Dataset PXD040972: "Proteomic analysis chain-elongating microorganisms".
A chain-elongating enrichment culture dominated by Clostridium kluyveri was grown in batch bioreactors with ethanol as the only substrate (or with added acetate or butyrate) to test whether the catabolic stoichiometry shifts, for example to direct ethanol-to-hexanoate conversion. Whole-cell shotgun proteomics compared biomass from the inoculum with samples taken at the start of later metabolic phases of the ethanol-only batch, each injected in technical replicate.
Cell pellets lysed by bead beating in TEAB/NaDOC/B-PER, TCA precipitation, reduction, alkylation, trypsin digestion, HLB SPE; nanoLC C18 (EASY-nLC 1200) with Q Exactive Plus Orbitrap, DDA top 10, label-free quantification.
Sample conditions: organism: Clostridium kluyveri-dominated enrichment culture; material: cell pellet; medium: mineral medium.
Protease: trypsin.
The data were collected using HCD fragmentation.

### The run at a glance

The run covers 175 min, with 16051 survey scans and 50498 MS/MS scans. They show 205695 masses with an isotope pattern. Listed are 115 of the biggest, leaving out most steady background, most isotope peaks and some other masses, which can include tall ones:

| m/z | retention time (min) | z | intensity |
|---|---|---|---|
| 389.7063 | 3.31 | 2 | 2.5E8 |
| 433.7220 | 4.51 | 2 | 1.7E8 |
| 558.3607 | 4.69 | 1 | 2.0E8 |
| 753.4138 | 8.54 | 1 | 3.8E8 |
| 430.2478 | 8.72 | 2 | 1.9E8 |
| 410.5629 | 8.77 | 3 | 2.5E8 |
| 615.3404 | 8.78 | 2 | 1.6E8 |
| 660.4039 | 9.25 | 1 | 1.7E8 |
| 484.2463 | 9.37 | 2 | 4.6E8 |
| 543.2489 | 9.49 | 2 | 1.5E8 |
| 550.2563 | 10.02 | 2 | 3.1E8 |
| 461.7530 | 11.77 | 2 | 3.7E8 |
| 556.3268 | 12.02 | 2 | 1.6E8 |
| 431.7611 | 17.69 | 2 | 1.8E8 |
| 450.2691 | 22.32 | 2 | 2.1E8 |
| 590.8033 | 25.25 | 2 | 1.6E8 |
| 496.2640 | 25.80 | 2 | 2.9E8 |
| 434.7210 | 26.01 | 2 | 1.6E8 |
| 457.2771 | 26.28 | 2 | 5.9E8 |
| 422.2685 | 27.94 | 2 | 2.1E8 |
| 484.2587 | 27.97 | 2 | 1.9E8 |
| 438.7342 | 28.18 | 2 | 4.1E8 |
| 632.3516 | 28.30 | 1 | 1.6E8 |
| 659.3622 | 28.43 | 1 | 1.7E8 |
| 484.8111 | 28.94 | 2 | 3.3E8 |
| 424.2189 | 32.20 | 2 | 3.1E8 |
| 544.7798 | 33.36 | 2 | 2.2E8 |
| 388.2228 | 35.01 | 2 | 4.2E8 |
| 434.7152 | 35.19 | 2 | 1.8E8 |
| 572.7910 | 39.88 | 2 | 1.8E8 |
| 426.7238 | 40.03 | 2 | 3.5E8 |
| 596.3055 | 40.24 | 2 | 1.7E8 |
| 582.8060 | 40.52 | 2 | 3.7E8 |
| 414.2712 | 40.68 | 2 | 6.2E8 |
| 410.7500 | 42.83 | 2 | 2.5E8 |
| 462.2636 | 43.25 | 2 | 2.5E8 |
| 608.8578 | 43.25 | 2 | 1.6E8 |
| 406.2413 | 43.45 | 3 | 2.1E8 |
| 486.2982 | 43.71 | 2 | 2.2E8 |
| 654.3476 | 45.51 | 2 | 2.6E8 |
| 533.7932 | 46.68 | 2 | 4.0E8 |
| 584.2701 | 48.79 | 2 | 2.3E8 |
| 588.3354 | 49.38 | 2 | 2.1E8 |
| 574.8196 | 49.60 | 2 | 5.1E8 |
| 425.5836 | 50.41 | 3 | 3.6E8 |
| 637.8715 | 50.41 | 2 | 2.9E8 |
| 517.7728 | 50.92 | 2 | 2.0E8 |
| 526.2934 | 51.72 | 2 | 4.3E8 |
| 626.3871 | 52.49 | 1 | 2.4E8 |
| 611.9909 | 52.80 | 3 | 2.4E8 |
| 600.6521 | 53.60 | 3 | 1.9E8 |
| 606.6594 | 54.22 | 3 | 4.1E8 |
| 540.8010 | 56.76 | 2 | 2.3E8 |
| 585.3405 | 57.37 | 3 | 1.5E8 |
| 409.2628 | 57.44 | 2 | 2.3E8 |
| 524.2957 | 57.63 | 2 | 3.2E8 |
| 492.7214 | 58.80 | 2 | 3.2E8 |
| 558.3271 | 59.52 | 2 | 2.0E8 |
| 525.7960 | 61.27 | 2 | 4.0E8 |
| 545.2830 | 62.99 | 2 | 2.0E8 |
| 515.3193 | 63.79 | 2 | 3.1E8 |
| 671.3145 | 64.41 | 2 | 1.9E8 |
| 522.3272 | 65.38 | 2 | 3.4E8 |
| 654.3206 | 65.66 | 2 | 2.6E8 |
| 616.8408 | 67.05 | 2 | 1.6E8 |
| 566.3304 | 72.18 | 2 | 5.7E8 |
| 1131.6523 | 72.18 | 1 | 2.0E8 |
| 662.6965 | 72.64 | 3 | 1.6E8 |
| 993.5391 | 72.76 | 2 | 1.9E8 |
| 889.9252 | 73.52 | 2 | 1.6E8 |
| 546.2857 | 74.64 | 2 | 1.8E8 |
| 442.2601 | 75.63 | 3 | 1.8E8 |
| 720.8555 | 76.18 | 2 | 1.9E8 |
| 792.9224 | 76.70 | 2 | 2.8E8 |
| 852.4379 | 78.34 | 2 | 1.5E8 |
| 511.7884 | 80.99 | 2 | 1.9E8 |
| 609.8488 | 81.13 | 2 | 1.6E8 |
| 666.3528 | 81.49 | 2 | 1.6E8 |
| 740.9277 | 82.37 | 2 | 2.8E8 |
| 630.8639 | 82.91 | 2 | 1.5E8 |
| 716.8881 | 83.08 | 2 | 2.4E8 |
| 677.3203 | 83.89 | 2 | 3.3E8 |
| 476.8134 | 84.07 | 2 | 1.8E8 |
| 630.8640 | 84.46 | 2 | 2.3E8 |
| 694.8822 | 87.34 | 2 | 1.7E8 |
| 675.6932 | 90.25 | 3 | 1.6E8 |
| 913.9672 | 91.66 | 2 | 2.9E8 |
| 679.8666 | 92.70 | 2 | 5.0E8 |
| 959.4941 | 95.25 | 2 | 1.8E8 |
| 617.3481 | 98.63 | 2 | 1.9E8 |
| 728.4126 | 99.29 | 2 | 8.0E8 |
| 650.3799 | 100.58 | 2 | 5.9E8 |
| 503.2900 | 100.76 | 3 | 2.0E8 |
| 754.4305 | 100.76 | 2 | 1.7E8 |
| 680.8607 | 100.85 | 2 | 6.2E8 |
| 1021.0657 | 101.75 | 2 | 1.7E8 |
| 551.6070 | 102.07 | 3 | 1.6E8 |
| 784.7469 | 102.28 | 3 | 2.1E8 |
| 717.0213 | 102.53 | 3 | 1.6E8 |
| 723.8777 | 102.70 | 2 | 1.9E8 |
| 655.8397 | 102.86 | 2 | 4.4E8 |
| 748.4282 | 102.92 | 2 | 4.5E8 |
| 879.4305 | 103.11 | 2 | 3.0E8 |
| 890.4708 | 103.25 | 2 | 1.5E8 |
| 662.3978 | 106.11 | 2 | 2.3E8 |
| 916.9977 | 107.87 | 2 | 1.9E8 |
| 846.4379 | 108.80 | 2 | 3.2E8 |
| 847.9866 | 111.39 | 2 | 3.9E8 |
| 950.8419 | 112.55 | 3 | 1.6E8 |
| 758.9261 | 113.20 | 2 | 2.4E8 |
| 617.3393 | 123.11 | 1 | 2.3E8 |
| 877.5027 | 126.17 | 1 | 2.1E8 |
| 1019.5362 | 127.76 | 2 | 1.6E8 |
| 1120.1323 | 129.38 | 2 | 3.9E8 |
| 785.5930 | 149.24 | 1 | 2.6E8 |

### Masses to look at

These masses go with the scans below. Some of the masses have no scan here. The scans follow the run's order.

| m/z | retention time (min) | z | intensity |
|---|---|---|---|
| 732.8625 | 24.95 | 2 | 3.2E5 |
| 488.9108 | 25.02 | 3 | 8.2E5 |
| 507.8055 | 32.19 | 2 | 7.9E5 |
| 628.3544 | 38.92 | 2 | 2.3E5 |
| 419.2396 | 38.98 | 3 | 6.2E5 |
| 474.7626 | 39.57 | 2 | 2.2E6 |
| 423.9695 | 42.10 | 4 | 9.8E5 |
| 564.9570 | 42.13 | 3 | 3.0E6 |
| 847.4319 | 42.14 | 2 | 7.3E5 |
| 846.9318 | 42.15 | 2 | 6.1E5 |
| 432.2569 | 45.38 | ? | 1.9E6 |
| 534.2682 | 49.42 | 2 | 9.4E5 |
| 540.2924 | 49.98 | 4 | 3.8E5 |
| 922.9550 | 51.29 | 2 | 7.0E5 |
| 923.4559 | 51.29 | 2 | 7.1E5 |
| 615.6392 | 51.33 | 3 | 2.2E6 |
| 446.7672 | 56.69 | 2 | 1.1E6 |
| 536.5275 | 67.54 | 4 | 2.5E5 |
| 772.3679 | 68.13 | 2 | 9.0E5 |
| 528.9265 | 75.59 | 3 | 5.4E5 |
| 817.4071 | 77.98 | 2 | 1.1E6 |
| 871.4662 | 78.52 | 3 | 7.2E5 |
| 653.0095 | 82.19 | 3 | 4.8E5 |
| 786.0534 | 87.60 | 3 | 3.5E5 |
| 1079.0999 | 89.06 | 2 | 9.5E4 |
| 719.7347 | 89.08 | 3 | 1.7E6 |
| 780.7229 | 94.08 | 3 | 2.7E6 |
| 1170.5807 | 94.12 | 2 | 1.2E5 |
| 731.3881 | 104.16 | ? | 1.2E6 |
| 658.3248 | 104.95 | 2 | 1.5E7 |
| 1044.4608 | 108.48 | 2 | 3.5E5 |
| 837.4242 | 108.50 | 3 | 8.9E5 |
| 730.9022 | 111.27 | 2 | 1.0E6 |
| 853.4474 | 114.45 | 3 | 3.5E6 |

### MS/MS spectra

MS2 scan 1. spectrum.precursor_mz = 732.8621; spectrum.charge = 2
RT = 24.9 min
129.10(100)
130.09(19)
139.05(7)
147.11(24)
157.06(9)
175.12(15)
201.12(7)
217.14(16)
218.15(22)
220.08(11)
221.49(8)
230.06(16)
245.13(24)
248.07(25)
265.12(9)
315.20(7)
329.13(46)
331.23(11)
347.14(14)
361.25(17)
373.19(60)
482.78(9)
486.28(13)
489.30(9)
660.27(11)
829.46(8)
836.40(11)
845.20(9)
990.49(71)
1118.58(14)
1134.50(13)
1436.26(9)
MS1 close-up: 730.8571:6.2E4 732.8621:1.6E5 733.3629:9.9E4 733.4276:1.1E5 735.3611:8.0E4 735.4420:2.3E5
Peak identities:
ion	m/z
y1	147.11
y2	218.15
y3	331.23
y9	990.49
y10	1118.58
b2	248.07
b3	347.14
y1-H2O	129.10
y1-NH3	130.09
y2-NH3	201.12
b2-H2O	230.06
b3-H2O	329.13
a2	220.08
internal SVK	315.20
Top candidate: C[Carbamidomethyl]SVKPTNSMEIAK
Confidence: 98%

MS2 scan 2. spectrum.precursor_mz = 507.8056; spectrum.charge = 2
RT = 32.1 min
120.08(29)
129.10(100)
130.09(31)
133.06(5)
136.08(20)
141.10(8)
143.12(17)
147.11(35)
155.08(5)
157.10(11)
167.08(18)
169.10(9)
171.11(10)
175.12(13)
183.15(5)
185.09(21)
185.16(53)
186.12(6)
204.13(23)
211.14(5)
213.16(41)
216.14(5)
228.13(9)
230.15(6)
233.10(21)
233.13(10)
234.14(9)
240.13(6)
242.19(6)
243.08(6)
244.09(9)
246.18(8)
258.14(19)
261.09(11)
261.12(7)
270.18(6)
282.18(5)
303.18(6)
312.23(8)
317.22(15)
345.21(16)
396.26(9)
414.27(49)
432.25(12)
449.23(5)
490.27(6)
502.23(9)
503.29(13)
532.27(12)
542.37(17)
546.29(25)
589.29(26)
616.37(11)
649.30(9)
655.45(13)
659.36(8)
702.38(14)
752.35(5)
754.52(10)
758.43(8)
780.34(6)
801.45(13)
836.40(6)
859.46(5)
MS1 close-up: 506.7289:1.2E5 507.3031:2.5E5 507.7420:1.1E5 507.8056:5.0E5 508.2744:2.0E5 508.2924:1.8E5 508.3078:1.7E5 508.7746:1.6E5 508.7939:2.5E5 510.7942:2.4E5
Peak identities:
ion	m/z
y1	147.11
y2	204.13
y3	317.22
y4	414.27
y5	542.37
y6	655.45
y7	754.52
b2	261.09
y1-H2O	129.10
y1-NH3	130.09
y2-H2O	186.12
y4-H2O	396.26
b2-H2O	243.08
a2	233.10
Top candidate: EMVIKPLGK
Confidence: 99%

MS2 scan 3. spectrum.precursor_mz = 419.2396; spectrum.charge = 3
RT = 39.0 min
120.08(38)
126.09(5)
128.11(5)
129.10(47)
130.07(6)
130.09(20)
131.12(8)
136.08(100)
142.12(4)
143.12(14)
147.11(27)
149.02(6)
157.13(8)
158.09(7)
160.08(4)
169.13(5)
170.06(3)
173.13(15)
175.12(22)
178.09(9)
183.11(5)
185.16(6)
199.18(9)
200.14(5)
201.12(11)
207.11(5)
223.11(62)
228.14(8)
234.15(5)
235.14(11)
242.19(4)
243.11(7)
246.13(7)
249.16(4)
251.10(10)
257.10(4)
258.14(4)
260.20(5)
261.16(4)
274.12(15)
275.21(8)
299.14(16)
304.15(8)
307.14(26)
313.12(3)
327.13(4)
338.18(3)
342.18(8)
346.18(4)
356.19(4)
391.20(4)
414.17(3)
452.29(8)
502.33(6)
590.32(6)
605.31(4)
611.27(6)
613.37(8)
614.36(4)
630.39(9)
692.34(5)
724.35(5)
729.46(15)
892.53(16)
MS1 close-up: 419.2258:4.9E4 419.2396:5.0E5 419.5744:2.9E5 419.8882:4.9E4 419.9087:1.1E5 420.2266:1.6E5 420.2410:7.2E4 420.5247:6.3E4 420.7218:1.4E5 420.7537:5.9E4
Peak identities:
ion	m/z
y1	147.11
y2	275.21
y4	502.33
y5	630.39
y6	729.46
y7	892.53
b2	201.12
y1-H2O	129.10
y1-NH3	130.09
y5-NH3	613.37
b2-H2O	183.11
b3-H2O	346.18
a2	173.13
internal VQN	342.18
internal QNL	356.19
internal YVQ	391.20
internal SYY	414.17
Y immonium	136.08
Top candidate: ISYYVQNLKK
Confidence: 99%

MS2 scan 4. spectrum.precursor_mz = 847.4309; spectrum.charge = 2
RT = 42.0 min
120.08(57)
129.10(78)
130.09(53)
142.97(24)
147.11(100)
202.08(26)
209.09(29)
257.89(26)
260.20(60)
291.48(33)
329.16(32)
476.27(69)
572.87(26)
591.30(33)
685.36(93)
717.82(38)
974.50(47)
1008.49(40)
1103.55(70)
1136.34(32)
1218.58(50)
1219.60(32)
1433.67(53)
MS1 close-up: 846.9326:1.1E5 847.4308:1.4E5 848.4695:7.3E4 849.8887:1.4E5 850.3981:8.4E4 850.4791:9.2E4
Peak identities:
ion	m/z
y1	147.11
y2	260.20
y4	476.27
y9	1008.49
b3	329.16
b6	685.36
b9	974.50
b10	1103.55
b13	1433.67
y1-H2O	129.10
y1-NH3	130.09
y11-H2O	1218.58
y11-NH3	1219.60
internal NS	202.08
F immonium	120.08
Top candidate: GRDKIDAFAENSEIK at M+1
Confidence: 90%
Alternative assignments: GRDKIDAFAEN[Deamidated]SEIK (confidence 5%)
A deamidated peptide is hard to tell from a heavier isotope of the unmodified one.

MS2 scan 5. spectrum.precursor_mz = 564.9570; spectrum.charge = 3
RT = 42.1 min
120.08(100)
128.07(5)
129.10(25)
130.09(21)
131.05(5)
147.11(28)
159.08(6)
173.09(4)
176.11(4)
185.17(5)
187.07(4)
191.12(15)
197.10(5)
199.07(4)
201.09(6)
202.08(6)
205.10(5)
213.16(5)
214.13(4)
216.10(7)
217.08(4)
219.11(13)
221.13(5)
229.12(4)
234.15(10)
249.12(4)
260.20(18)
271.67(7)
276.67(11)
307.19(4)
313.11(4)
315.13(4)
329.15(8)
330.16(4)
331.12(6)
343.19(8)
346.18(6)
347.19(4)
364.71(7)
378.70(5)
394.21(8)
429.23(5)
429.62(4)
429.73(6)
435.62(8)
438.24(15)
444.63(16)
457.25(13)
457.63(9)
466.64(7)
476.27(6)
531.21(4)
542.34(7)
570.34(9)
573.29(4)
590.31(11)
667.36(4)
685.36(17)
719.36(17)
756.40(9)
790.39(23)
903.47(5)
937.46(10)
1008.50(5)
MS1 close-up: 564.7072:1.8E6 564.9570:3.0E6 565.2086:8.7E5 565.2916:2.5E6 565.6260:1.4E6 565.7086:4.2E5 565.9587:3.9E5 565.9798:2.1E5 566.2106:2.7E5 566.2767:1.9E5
Peak identities:
ion	m/z
y1	147.11
y2	260.20
y4	476.27
y5	590.31
y6	719.36
y7	790.39
y8	937.46
y9	1008.50
b2	214.13
b3	329.15
b4	457.25
b5	570.34
b6	685.36
b6^2	343.19
b7	756.40
b7^2	378.70
b8	903.47
y1-H2O	129.10
y1-NH3	130.09
y5-NH3	573.29
b2-NH3	197.10
b5-H2O^2	276.67
b6-H2O	667.36
a5	542.34
internal DA-CO	159.08
internal AE-CO	173.09
internal DA	187.07
internal AF-CO	191.12
internal SE-H2O	199.07
internal AE	201.09
internal NS	202.08
internal SE	217.08
internal AF	219.11
internal ID	229.12
internal ENS-H2O	313.11
internal AEN	315.13
internal SEI	330.16
internal ENS	331.12
F immonium	120.08
Top candidate: GRDKIDAFAENSEIK
Confidence: 99%

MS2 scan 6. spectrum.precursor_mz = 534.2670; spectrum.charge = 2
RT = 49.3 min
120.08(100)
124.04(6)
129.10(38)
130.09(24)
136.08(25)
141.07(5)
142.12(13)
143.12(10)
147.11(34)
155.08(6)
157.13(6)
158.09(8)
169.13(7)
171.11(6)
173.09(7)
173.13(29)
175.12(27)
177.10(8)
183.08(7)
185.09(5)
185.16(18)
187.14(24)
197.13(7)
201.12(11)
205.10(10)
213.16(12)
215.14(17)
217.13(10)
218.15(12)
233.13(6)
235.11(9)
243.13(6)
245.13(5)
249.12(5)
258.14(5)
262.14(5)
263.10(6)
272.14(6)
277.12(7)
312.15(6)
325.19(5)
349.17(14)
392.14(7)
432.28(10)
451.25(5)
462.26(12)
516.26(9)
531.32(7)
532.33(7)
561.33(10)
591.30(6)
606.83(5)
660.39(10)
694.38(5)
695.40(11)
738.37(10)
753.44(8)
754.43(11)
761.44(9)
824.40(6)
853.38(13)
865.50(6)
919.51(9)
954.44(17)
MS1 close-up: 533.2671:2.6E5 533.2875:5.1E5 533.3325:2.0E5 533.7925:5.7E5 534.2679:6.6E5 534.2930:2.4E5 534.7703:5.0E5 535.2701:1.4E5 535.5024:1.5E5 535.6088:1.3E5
Peak identities:
ion	m/z
y1	147.11
y2	262.14
y3	349.17
y4	462.26
y5	591.30
y6	738.37
y8	954.44
b2	215.14
y1-H2O	129.10
y1-NH3	130.09
b2-H2O	197.13
b3-H2O	312.15
a2	187.14
internal DFE	392.14
F immonium	120.08
Top candidate: ITDFELSDK
Confidence: 99%

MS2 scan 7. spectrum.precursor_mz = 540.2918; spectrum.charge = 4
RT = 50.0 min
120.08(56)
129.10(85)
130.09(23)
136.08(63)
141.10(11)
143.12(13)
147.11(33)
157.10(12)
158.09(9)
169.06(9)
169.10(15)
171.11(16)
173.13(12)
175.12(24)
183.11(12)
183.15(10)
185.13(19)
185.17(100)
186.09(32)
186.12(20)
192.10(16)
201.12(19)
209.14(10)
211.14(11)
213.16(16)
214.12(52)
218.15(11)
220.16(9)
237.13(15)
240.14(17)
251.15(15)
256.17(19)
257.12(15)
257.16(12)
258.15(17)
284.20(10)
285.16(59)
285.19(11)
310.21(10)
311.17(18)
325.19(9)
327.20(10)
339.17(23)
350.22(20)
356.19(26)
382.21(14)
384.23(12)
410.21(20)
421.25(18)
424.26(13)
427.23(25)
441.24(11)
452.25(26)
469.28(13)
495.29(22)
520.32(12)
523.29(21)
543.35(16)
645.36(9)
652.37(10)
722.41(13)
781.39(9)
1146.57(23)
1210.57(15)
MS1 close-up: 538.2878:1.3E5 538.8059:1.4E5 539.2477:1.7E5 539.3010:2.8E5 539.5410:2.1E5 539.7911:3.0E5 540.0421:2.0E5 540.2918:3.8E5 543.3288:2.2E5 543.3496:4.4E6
Peak identities:
ion	m/z
y1	147.11
y6	781.39
y11	1210.57
b2	213.16
b4	327.20
y1-H2O	129.10
y1-NH3	130.09
y2-H2O	258.15
y11-CH4SO	1146.57
a2	185.17
Top candidate: LVGGVAVIHVGAATETEM[Oxidation]KEK at M+3
Confidence: 80%

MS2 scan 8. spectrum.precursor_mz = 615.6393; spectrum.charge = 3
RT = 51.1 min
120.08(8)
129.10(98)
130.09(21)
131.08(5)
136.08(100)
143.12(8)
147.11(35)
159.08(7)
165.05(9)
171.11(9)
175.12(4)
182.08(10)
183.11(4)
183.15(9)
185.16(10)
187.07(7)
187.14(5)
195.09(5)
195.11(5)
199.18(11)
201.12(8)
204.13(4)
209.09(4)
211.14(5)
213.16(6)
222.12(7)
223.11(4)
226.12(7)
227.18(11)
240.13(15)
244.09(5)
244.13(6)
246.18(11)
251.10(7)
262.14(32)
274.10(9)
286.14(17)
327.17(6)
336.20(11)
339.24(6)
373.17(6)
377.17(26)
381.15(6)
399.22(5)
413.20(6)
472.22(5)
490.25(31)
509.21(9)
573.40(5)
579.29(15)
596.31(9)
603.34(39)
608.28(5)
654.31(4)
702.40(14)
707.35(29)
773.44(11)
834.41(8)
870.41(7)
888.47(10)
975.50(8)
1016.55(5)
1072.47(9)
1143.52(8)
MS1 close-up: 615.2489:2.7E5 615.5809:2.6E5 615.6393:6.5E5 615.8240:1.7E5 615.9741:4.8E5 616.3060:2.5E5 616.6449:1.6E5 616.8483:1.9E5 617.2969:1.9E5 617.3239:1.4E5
Peak identities:
ion	m/z
y1	147.11
y2	262.14
y3	377.17
y4	490.25
y5	603.34
y6	702.40
y7	773.44
y8	888.47
y9	975.50
b3	336.20
b6	579.29
b7	707.35
b8	870.41
b10	1072.47
b11	1143.52
y1-H2O	129.10
y1-NH3	130.09
y2-H2O	244.13
internal AV-CO	143.12
internal GE-CO	159.08
internal AV	171.11
internal VI-CO	185.16
internal GE	187.07
internal HG	195.09
internal II-CO	199.18
internal VI	213.16
internal YS-CO	223.11
internal II	227.18
internal GGE	244.09
internal YS	251.10
internal SDA	274.10
internal DAV	286.14
internal SDAV	373.17
internal HGGE	381.15
internal DAVI	399.22
Y immonium	136.08
Top candidate: VVHGGEQYSDAVIIDDK
Confidence: 99%

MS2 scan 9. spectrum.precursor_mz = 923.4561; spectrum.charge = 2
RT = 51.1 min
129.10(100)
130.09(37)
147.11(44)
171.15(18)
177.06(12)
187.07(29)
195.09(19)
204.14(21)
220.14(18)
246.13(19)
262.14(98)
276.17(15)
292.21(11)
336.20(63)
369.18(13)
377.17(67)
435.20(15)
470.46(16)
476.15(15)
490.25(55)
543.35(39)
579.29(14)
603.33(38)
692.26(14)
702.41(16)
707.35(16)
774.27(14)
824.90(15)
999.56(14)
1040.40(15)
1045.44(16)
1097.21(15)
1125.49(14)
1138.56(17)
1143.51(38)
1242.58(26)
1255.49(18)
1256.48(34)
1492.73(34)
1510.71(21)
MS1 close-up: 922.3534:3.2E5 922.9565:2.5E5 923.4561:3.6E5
Peak identities:
ion	m/z
y1	147.11
y2	262.14
y3	377.17
y4	490.25
y5	603.33
y6	702.41
y10	1138.56
b3	336.20
b6	579.29
b7	707.35
b11	1143.51
b12	1242.58
y1-H2O	129.10
y1-NH3	130.09
b11-H2O	1125.49
a2	171.15
internal GE	187.07
internal HG	195.09
Top candidate: VVHGGEQYSDAVIIDDK at M+1
Confidence: 99%

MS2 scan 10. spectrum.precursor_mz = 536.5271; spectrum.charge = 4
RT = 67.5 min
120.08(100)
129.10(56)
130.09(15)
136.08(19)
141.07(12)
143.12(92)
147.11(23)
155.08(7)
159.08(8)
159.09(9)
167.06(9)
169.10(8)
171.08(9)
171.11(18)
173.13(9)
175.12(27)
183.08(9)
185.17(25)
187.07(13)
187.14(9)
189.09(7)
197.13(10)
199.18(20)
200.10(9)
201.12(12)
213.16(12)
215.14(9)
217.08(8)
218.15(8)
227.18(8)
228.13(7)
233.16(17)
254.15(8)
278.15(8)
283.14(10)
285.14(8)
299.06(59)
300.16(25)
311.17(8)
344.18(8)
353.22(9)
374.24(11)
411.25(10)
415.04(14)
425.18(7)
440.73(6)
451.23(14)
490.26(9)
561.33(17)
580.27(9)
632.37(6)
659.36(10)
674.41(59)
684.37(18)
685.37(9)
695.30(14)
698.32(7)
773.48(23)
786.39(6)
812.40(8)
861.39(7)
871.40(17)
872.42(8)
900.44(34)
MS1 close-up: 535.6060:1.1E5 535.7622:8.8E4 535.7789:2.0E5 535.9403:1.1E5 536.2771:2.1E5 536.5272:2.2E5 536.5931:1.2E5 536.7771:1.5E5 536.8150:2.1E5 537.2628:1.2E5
Peak identities:
ion	m/z
y1	175.12
y3	451.23
y4	580.27
y5	695.30
b2	227.18
b8^2	440.73
b9^2	490.26
a2	199.18
F immonium	120.08
Top candidate: IIDKAHSDVIQINDEFER at M+1
Confidence: 90%

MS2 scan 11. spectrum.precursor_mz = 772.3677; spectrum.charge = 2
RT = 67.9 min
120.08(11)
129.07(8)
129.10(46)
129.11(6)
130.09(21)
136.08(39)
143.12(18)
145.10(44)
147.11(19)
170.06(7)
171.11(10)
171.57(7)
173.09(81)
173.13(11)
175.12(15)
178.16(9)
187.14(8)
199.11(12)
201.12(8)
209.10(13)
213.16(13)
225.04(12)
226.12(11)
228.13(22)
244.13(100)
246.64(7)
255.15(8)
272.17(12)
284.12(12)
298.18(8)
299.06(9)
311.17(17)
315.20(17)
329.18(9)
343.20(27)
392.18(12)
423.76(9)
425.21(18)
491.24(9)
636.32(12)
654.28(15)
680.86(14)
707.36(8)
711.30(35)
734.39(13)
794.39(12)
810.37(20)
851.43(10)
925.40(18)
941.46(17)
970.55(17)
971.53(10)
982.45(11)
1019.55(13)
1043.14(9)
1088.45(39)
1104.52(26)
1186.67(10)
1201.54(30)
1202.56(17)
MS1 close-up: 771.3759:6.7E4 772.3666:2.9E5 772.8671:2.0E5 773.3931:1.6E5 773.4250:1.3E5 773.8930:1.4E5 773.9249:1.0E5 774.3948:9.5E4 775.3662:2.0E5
Peak identities:
ion	m/z
y1	147.11
y3	425.21
y5	654.28
y6	711.30
y7	810.37
y8	925.40
y9	1088.45
y10	1201.54
b2	173.09
b3	244.13
b4	343.20
b7	734.39
y1-H2O	129.10
y1-NH3	130.09
b3-H2O	226.12
a2	145.10
a4	315.20
internal AV-CO	143.12
internal AV	171.11
internal VL	213.16
internal LYD	392.18
Y immonium	136.08
Top candidate: TAAVLYDVGNDYDK
Confidence: 99%

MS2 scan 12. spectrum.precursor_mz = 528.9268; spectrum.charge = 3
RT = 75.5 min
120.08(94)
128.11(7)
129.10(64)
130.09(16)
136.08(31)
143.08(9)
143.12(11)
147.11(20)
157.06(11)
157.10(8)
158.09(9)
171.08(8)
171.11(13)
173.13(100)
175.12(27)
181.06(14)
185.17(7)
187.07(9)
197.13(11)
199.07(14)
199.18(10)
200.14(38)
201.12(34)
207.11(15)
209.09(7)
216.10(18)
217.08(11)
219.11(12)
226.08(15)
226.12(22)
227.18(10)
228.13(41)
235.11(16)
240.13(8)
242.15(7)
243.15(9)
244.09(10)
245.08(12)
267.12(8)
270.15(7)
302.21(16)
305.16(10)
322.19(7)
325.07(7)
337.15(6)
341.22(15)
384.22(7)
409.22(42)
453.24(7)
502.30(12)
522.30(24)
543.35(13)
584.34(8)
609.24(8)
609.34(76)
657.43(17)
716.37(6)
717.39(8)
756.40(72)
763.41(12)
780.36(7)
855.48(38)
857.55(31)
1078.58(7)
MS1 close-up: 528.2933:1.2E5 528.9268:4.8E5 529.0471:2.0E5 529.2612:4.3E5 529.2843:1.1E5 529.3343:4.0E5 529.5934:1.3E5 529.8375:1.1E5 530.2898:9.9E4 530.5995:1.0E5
Peak identities:
ion	m/z
y1	175.12
y2	322.19
y3	409.22
y4	522.30
y5	609.34
y6	756.40
y7	855.48
b2	244.09
y1-NH3	158.09
y2-NH3	305.16
b2-H2O	226.08
a2	216.10
F immonium	120.08
Top candidate: NEDENKVFSISFR
Confidence: 99%

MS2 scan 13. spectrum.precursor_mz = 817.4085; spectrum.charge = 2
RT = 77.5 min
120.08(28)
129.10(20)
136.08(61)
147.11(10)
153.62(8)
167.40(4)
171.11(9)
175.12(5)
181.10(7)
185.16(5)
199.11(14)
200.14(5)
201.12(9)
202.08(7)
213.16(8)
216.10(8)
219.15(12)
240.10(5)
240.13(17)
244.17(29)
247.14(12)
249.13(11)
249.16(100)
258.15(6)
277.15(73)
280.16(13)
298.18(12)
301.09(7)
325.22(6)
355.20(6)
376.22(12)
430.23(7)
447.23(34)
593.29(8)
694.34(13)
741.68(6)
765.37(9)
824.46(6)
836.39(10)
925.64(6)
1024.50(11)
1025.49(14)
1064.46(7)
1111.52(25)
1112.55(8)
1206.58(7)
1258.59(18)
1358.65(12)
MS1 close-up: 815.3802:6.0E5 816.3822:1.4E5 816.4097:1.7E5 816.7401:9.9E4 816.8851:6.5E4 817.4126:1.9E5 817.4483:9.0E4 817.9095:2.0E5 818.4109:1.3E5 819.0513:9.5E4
Peak identities:
ion	m/z
y1	147.11
y2	244.17
y4	430.23
y5	593.29
y6	694.34
y7	765.37
y10	1024.50
y11	1111.52
y12	1258.59
b2	277.15
b3	376.22
y1-H2O	129.10
y3-H2O	355.20
a2	249.16
internal IV-CO	185.16
internal IV	213.16
internal VF-CO	219.15
internal VF	247.14
F immonium	120.08
Y immonium	136.08
y10 iso1	1025.49
Top candidate: YIVFSSTAATYGEPK
Confidence: 99%

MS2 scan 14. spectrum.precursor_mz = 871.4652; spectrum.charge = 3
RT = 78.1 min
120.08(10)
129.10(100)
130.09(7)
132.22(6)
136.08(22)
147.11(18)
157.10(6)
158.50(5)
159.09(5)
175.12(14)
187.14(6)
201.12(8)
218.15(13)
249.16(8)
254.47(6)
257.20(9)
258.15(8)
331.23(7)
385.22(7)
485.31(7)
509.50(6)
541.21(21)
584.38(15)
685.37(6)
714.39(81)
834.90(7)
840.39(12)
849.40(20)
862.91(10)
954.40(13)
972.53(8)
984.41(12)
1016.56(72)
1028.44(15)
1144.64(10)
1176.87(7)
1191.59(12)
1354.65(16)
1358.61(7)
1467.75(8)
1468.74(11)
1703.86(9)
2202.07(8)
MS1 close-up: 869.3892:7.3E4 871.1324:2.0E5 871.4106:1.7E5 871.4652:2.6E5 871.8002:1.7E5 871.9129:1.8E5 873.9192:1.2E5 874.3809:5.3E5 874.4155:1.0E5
Peak identities:
ion	m/z
y1	147.11
y2	218.15
y3	331.23
y10	1016.56
b2	257.20
b2^2	129.10
b4	485.31
b5	584.38
b10	1191.59
b11	1354.65
y1-NH3	130.09
y2-NH3	201.12
internal KE	258.15
F immonium	120.08
Y immonium	136.08
Top candidate: KKEVVFDTDEYIKPGTTVETLAK at M+1
Confidence: 90%

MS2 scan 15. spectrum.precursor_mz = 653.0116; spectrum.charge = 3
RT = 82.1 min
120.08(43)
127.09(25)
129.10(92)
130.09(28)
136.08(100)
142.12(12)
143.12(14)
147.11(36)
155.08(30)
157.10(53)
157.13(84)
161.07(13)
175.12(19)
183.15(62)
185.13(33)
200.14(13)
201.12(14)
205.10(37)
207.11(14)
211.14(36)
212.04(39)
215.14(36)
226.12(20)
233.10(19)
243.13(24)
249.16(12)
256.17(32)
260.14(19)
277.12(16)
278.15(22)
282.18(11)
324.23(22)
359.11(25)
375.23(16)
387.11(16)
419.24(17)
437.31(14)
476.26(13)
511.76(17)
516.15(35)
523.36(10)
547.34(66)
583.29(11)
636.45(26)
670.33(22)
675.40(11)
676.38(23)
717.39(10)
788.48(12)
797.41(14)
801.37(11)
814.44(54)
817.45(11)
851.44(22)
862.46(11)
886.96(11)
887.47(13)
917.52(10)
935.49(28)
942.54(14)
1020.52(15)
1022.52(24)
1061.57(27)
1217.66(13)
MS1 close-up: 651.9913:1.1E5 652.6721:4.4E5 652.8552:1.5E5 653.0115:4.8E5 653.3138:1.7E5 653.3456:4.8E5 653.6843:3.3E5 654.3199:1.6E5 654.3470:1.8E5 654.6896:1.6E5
Peak identities:
ion	m/z
y1	175.12
y3	375.23
y6	717.39
y7	814.44
y8	942.54
y11	1217.66
y16^2	886.96
b2	185.13
a2	157.13
F immonium	120.08
y16^2 iso1	887.47
Top candidate: AIGPIC[Carbamidomethyl]QGFAKPINDLSR
Confidence: 90%

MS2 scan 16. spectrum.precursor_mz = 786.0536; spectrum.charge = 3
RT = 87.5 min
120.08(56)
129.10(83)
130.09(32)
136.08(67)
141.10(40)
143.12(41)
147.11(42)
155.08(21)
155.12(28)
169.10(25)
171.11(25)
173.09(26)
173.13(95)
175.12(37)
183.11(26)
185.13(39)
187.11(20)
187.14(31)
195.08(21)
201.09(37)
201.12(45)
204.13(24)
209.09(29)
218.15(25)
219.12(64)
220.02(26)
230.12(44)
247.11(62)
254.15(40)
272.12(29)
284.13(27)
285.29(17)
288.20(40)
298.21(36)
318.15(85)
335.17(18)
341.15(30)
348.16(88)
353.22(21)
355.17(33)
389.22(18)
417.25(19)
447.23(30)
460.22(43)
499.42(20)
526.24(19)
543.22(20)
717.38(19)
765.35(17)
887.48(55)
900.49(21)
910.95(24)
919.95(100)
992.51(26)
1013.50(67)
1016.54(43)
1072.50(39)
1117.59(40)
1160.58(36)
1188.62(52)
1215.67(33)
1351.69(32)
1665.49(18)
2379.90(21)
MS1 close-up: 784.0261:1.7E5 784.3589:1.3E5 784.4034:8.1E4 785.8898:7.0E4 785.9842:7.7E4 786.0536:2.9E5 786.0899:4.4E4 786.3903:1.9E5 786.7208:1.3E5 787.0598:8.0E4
Peak identities:
ion	m/z
y1	175.12
y2	288.20
y3	417.25
y6	717.38
y9	1016.54
y10	1117.59
y11	1188.62
y12	1351.69
y17^2	919.95
b2	201.12
b3	348.16
b4	447.23
y17-H2O^2	910.95
b2-H2O	183.11
a2	173.13
internal PAD	284.13
internal M[Oxidation]VA	318.15
internal PADG	341.15
F immonium	120.08
Y immonium	136.08
Top candidate: TVM[Oxidation]VAPADGFYATEGLGKDEIR
Confidence: 99%

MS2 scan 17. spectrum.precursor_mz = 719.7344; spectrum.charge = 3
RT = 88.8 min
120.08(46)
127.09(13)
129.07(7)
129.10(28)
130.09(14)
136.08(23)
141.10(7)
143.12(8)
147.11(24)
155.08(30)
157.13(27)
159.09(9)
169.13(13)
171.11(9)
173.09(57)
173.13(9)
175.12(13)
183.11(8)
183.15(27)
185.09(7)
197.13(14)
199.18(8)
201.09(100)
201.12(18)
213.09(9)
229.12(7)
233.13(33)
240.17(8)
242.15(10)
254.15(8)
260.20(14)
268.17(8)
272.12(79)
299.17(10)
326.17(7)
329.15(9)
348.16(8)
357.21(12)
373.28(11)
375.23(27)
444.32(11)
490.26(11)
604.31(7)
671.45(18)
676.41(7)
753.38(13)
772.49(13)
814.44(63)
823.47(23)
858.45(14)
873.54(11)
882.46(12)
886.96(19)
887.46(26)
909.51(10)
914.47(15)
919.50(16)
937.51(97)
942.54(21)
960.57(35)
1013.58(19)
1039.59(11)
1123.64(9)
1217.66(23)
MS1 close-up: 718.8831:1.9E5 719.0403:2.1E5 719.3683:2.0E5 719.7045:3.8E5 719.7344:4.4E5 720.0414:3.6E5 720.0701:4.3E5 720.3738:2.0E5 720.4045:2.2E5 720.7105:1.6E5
Peak identities:
ion	m/z
y1	147.11
y2	260.20
y3	373.28
y4	444.32
y7	671.45
y8	772.49
y9	873.54
y10	960.57
y11	1123.64
b2	229.12
b7	823.47
b8	937.51
y1-H2O	129.10
y1-NH3	130.09
b6-H2O	676.41
b8-H2O	919.50
a2	201.12
a8	909.51
internal GIA	242.15
internal GGIA	299.17
internal PVE	326.17
internal PYS	348.16
Y immonium	136.08
Top candidate: EVIRPVENPYSTTGGIAILK
Confidence: 99%
Likely interfering peptide: AEAIGPIC[Carbamidomethyl]QGFAKPINDLSR (3+), giving y1 175.12, b2 201.09, b3 272.12, y3 375.23, y4 490.26, y5 604.31, y7 814.44, y9 1013.58, y11 1217.66

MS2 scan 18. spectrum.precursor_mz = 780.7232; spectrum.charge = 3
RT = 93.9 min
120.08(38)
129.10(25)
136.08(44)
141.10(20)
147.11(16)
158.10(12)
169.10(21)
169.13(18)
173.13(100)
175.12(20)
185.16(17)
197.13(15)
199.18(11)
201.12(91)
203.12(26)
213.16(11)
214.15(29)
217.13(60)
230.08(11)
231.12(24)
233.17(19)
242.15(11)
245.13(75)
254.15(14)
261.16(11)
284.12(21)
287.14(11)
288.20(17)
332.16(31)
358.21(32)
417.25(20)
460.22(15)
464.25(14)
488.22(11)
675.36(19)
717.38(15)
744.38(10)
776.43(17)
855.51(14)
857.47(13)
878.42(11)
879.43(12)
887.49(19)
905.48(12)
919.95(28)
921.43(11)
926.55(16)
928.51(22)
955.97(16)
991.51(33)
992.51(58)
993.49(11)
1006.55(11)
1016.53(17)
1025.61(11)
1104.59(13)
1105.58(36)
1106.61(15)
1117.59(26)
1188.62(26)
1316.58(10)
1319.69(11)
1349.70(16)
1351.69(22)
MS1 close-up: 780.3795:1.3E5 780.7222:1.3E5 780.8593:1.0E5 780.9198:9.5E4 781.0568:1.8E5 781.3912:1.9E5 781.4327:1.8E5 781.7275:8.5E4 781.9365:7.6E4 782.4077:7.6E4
Against scan 16, the neutral mass is about 15.99 Da lighter. The peaks in common include scan 16's y2, y3, y6, y9, y10, y11, y12 and y17^2. Shifted by that mass: scan 16's b3 to 332.16.
Peak identities:
ion	m/z
y1	175.12
y2	288.20
y3	417.25
y6	717.38
y8	887.49
y9	1016.53
y10	1117.59
y11	1188.62
y12	1351.69
y17^2	919.95
b2	201.12
b3	332.16
a2	173.13
internal PAD	284.12
internal PADGF	488.22
F immonium	120.08
Y immonium	136.08
Top candidate: TVMVAPADGFYATEGLGKDEIR
Confidence: 99%

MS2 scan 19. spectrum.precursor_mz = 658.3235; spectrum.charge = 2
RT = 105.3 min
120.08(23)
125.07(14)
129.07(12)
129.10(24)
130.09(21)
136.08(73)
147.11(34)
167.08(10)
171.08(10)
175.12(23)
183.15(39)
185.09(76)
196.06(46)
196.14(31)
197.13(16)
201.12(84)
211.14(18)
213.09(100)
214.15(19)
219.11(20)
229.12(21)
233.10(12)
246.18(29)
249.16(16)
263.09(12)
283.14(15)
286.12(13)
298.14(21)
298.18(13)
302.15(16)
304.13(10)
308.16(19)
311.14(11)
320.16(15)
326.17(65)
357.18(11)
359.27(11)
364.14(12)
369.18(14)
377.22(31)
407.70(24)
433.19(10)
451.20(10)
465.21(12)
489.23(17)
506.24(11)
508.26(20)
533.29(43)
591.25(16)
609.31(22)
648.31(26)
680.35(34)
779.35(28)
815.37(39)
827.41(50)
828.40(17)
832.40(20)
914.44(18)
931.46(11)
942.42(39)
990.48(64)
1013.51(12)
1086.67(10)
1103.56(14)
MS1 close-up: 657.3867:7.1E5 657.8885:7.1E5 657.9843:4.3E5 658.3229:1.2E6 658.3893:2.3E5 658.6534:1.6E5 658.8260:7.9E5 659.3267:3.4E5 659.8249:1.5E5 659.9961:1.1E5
Peak identities:
ion	m/z
y1	147.11
y2	246.18
y3	377.22
y4	508.26
y5	609.31
y6	680.35
y7	827.41
y8	990.48
y9	1103.56
b2	213.09
b3	326.17
b4	489.23
y1-H2O	129.10
y1-NH3	130.09
b3-H2O	308.16
a2	185.09
a3	298.18
internal PI-CO	183.15
internal PI	211.14
internal FA	219.11
internal TM	233.10
internal MM	263.09
internal YF-CO	283.14
internal FAT-H2O	302.15
internal ATM	304.13
internal YF	311.14
internal FAT	320.16
internal TMM	364.14
internal FATM	451.20
F immonium	120.08
Y immonium	136.08
Top candidate: DPIYFATMMVK
Confidence: 99%

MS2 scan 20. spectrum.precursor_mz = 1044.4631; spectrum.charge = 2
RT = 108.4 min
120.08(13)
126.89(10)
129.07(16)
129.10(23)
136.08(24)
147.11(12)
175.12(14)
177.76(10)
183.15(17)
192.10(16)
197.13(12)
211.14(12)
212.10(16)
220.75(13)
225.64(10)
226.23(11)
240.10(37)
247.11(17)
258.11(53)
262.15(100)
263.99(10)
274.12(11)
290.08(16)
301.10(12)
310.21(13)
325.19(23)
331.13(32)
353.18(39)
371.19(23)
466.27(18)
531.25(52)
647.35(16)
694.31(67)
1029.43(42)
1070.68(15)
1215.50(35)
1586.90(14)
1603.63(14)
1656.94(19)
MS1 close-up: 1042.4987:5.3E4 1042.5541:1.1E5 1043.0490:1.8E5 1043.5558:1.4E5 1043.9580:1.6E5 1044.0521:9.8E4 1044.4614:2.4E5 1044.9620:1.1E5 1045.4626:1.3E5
Peak identities:
ion	m/z
y1	175.12
y2	262.15
y5	531.25
y6	694.31
y9	1029.43
y10	1215.50
y13	1603.63
b2	258.11
b3	371.19
b2-H2O	240.10
b3-H2O	353.18
b4-H2O	466.27
internal LC[Carbamidomethyl]	274.12
internal C[Carbamidomethyl]E	290.08
Y immonium	136.08
Top candidate: EQLLC[Carbamidomethyl]EVWGYDYPGDSR at M+1
Confidence: 99%

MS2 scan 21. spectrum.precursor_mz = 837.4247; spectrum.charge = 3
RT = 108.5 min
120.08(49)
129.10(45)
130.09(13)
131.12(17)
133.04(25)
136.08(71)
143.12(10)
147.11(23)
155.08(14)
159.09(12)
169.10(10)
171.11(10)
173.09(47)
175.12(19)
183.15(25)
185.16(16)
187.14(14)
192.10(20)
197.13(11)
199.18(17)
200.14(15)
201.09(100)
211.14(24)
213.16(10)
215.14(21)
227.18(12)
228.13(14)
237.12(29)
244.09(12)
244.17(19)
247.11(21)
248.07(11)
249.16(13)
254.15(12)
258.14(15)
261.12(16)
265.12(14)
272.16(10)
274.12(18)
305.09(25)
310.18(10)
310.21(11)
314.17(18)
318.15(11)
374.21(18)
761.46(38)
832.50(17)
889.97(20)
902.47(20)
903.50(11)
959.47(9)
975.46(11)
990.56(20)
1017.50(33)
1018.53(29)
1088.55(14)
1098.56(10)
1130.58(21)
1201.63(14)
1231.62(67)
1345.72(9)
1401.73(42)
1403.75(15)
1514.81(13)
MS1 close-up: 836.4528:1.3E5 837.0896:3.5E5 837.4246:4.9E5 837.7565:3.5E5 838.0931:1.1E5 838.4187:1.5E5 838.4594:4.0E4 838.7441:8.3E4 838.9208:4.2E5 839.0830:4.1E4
Peak identities:
ion	m/z
y1	175.12
y7	902.47
y8	1017.50
y9	1130.58
y10	1231.62
y12	1401.73
y13	1514.81
y15^2	889.97
y18^2	1018.53
y19^2	1098.56
b2	201.09
b3	314.17
a2	173.09
internal GLT-H2O	254.15
internal SGL	258.14
internal GLT	272.16
internal C[Carbamidomethyl]SG	305.09
C(cam) immonium	133.04
Y immonium	136.08
Top candidate: AEIC[Carbamidomethyl]SGLTYLGITIDEEKNNIR at M+1
Confidence: 99%

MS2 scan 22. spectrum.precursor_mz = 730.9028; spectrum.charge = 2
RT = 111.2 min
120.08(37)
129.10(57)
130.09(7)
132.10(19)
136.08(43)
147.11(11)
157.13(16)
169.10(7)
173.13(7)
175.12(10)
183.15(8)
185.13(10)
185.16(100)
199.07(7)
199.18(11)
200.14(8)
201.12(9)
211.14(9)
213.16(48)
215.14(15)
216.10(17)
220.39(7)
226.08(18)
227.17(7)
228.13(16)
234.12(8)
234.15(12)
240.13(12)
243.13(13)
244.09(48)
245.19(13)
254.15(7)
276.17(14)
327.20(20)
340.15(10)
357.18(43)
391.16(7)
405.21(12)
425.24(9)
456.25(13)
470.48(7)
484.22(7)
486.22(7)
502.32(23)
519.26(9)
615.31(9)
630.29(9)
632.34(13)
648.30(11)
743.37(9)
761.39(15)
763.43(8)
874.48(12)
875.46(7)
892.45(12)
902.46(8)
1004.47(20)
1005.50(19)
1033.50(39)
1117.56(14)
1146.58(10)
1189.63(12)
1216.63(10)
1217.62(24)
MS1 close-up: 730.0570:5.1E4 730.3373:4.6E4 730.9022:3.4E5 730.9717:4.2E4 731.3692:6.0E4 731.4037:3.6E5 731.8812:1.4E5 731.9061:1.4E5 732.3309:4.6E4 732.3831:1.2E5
Peak identities:
ion	m/z
y1	132.10
y2	245.19
y4	502.32
y6	763.43
b2	213.16
b3	327.20
b4	456.25
b10	1216.63
y2-H2O	227.17
y7-H2O	874.48
y7-NH3	875.46
a2	185.16
internal LNE	357.18
internal ENF	391.16
internal FKE	405.21
internal NELE	486.22
internal ENFK	519.26
F immonium	120.08
Top candidate: VLNELENFKELI
Confidence: 99%

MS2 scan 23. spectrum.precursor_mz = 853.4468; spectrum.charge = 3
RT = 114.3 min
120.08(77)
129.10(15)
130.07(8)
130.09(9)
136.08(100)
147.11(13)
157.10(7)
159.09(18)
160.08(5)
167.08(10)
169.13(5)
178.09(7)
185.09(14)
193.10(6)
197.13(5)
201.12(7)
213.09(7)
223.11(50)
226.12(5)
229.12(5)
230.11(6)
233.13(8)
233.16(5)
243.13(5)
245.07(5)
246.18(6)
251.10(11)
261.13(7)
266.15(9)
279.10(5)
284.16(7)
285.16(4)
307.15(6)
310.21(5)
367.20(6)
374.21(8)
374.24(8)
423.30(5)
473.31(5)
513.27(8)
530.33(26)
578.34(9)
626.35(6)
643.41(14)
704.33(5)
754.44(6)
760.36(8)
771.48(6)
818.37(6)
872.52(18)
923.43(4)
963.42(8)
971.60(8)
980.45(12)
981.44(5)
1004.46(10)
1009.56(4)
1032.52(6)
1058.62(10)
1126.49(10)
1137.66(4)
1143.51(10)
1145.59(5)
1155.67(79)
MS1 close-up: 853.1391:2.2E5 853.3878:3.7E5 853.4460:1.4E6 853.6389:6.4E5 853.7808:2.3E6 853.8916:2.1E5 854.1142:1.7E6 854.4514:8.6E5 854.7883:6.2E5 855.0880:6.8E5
Peak identities: nothing assigned
Top candidate: no peptide assigned

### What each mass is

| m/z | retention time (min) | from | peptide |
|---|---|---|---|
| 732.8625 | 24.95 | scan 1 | C[Carbamidomethyl]SVKPTNSMEIAK |
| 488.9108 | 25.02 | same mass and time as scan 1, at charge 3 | C[Carbamidomethyl]SVKPTNSMEIAK |
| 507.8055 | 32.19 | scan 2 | EMVIKPLGK |
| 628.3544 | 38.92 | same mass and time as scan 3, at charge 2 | ISYYVQNLKK |
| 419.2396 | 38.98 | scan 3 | ISYYVQNLKK |
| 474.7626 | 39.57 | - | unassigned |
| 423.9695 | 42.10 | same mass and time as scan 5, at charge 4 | GRDKIDAFAENSEIK |
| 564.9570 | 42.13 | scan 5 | GRDKIDAFAENSEIK |
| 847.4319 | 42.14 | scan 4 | GRDKIDAFAENSEIK at M+1 |
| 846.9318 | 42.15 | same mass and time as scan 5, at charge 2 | GRDKIDAFAENSEIK |
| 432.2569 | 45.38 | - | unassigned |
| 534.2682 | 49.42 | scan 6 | ITDFELSDK |
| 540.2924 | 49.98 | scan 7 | LVGGVAVIHVGAATETEM[Oxidation]KEK at M+3 (uncertain) |
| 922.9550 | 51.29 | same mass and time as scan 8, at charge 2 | VVHGGEQYSDAVIIDDK |
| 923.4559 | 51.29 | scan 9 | VVHGGEQYSDAVIIDDK at M+1 |
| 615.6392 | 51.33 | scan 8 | VVHGGEQYSDAVIIDDK |
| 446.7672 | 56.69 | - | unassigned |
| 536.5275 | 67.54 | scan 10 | IIDKAHSDVIQINDEFER at M+1 |
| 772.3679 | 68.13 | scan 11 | TAAVLYDVGNDYDK |
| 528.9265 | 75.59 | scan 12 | NEDENKVFSISFR |
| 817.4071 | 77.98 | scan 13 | YIVFSSTAATYGEPK |
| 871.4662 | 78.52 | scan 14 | KKEVVFDTDEYIKPGTTVETLAK at M+1 |
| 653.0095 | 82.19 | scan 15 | AIGPIC[Carbamidomethyl]QGFAKPINDLSR |
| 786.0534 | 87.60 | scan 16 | TVM[Oxidation]VAPADGFYATEGLGKDEIR |
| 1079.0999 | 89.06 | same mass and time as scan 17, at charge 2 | EVIRPVENPYSTTGGIAILK |
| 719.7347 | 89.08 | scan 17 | EVIRPVENPYSTTGGIAILK |
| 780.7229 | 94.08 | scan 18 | TVMVAPADGFYATEGLGKDEIR |
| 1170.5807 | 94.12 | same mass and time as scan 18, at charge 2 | TVMVAPADGFYATEGLGKDEIR |
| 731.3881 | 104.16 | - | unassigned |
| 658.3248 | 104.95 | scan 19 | DPIYFATMMVK |
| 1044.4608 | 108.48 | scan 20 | EQLLC[Carbamidomethyl]EVWGYDYPGDSR at M+1 |
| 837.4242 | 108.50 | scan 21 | AEIC[Carbamidomethyl]SGLTYLGITIDEEKNNIR at M+1 |
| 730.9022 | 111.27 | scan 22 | VLNELENFKELI |
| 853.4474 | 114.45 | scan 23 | unassigned |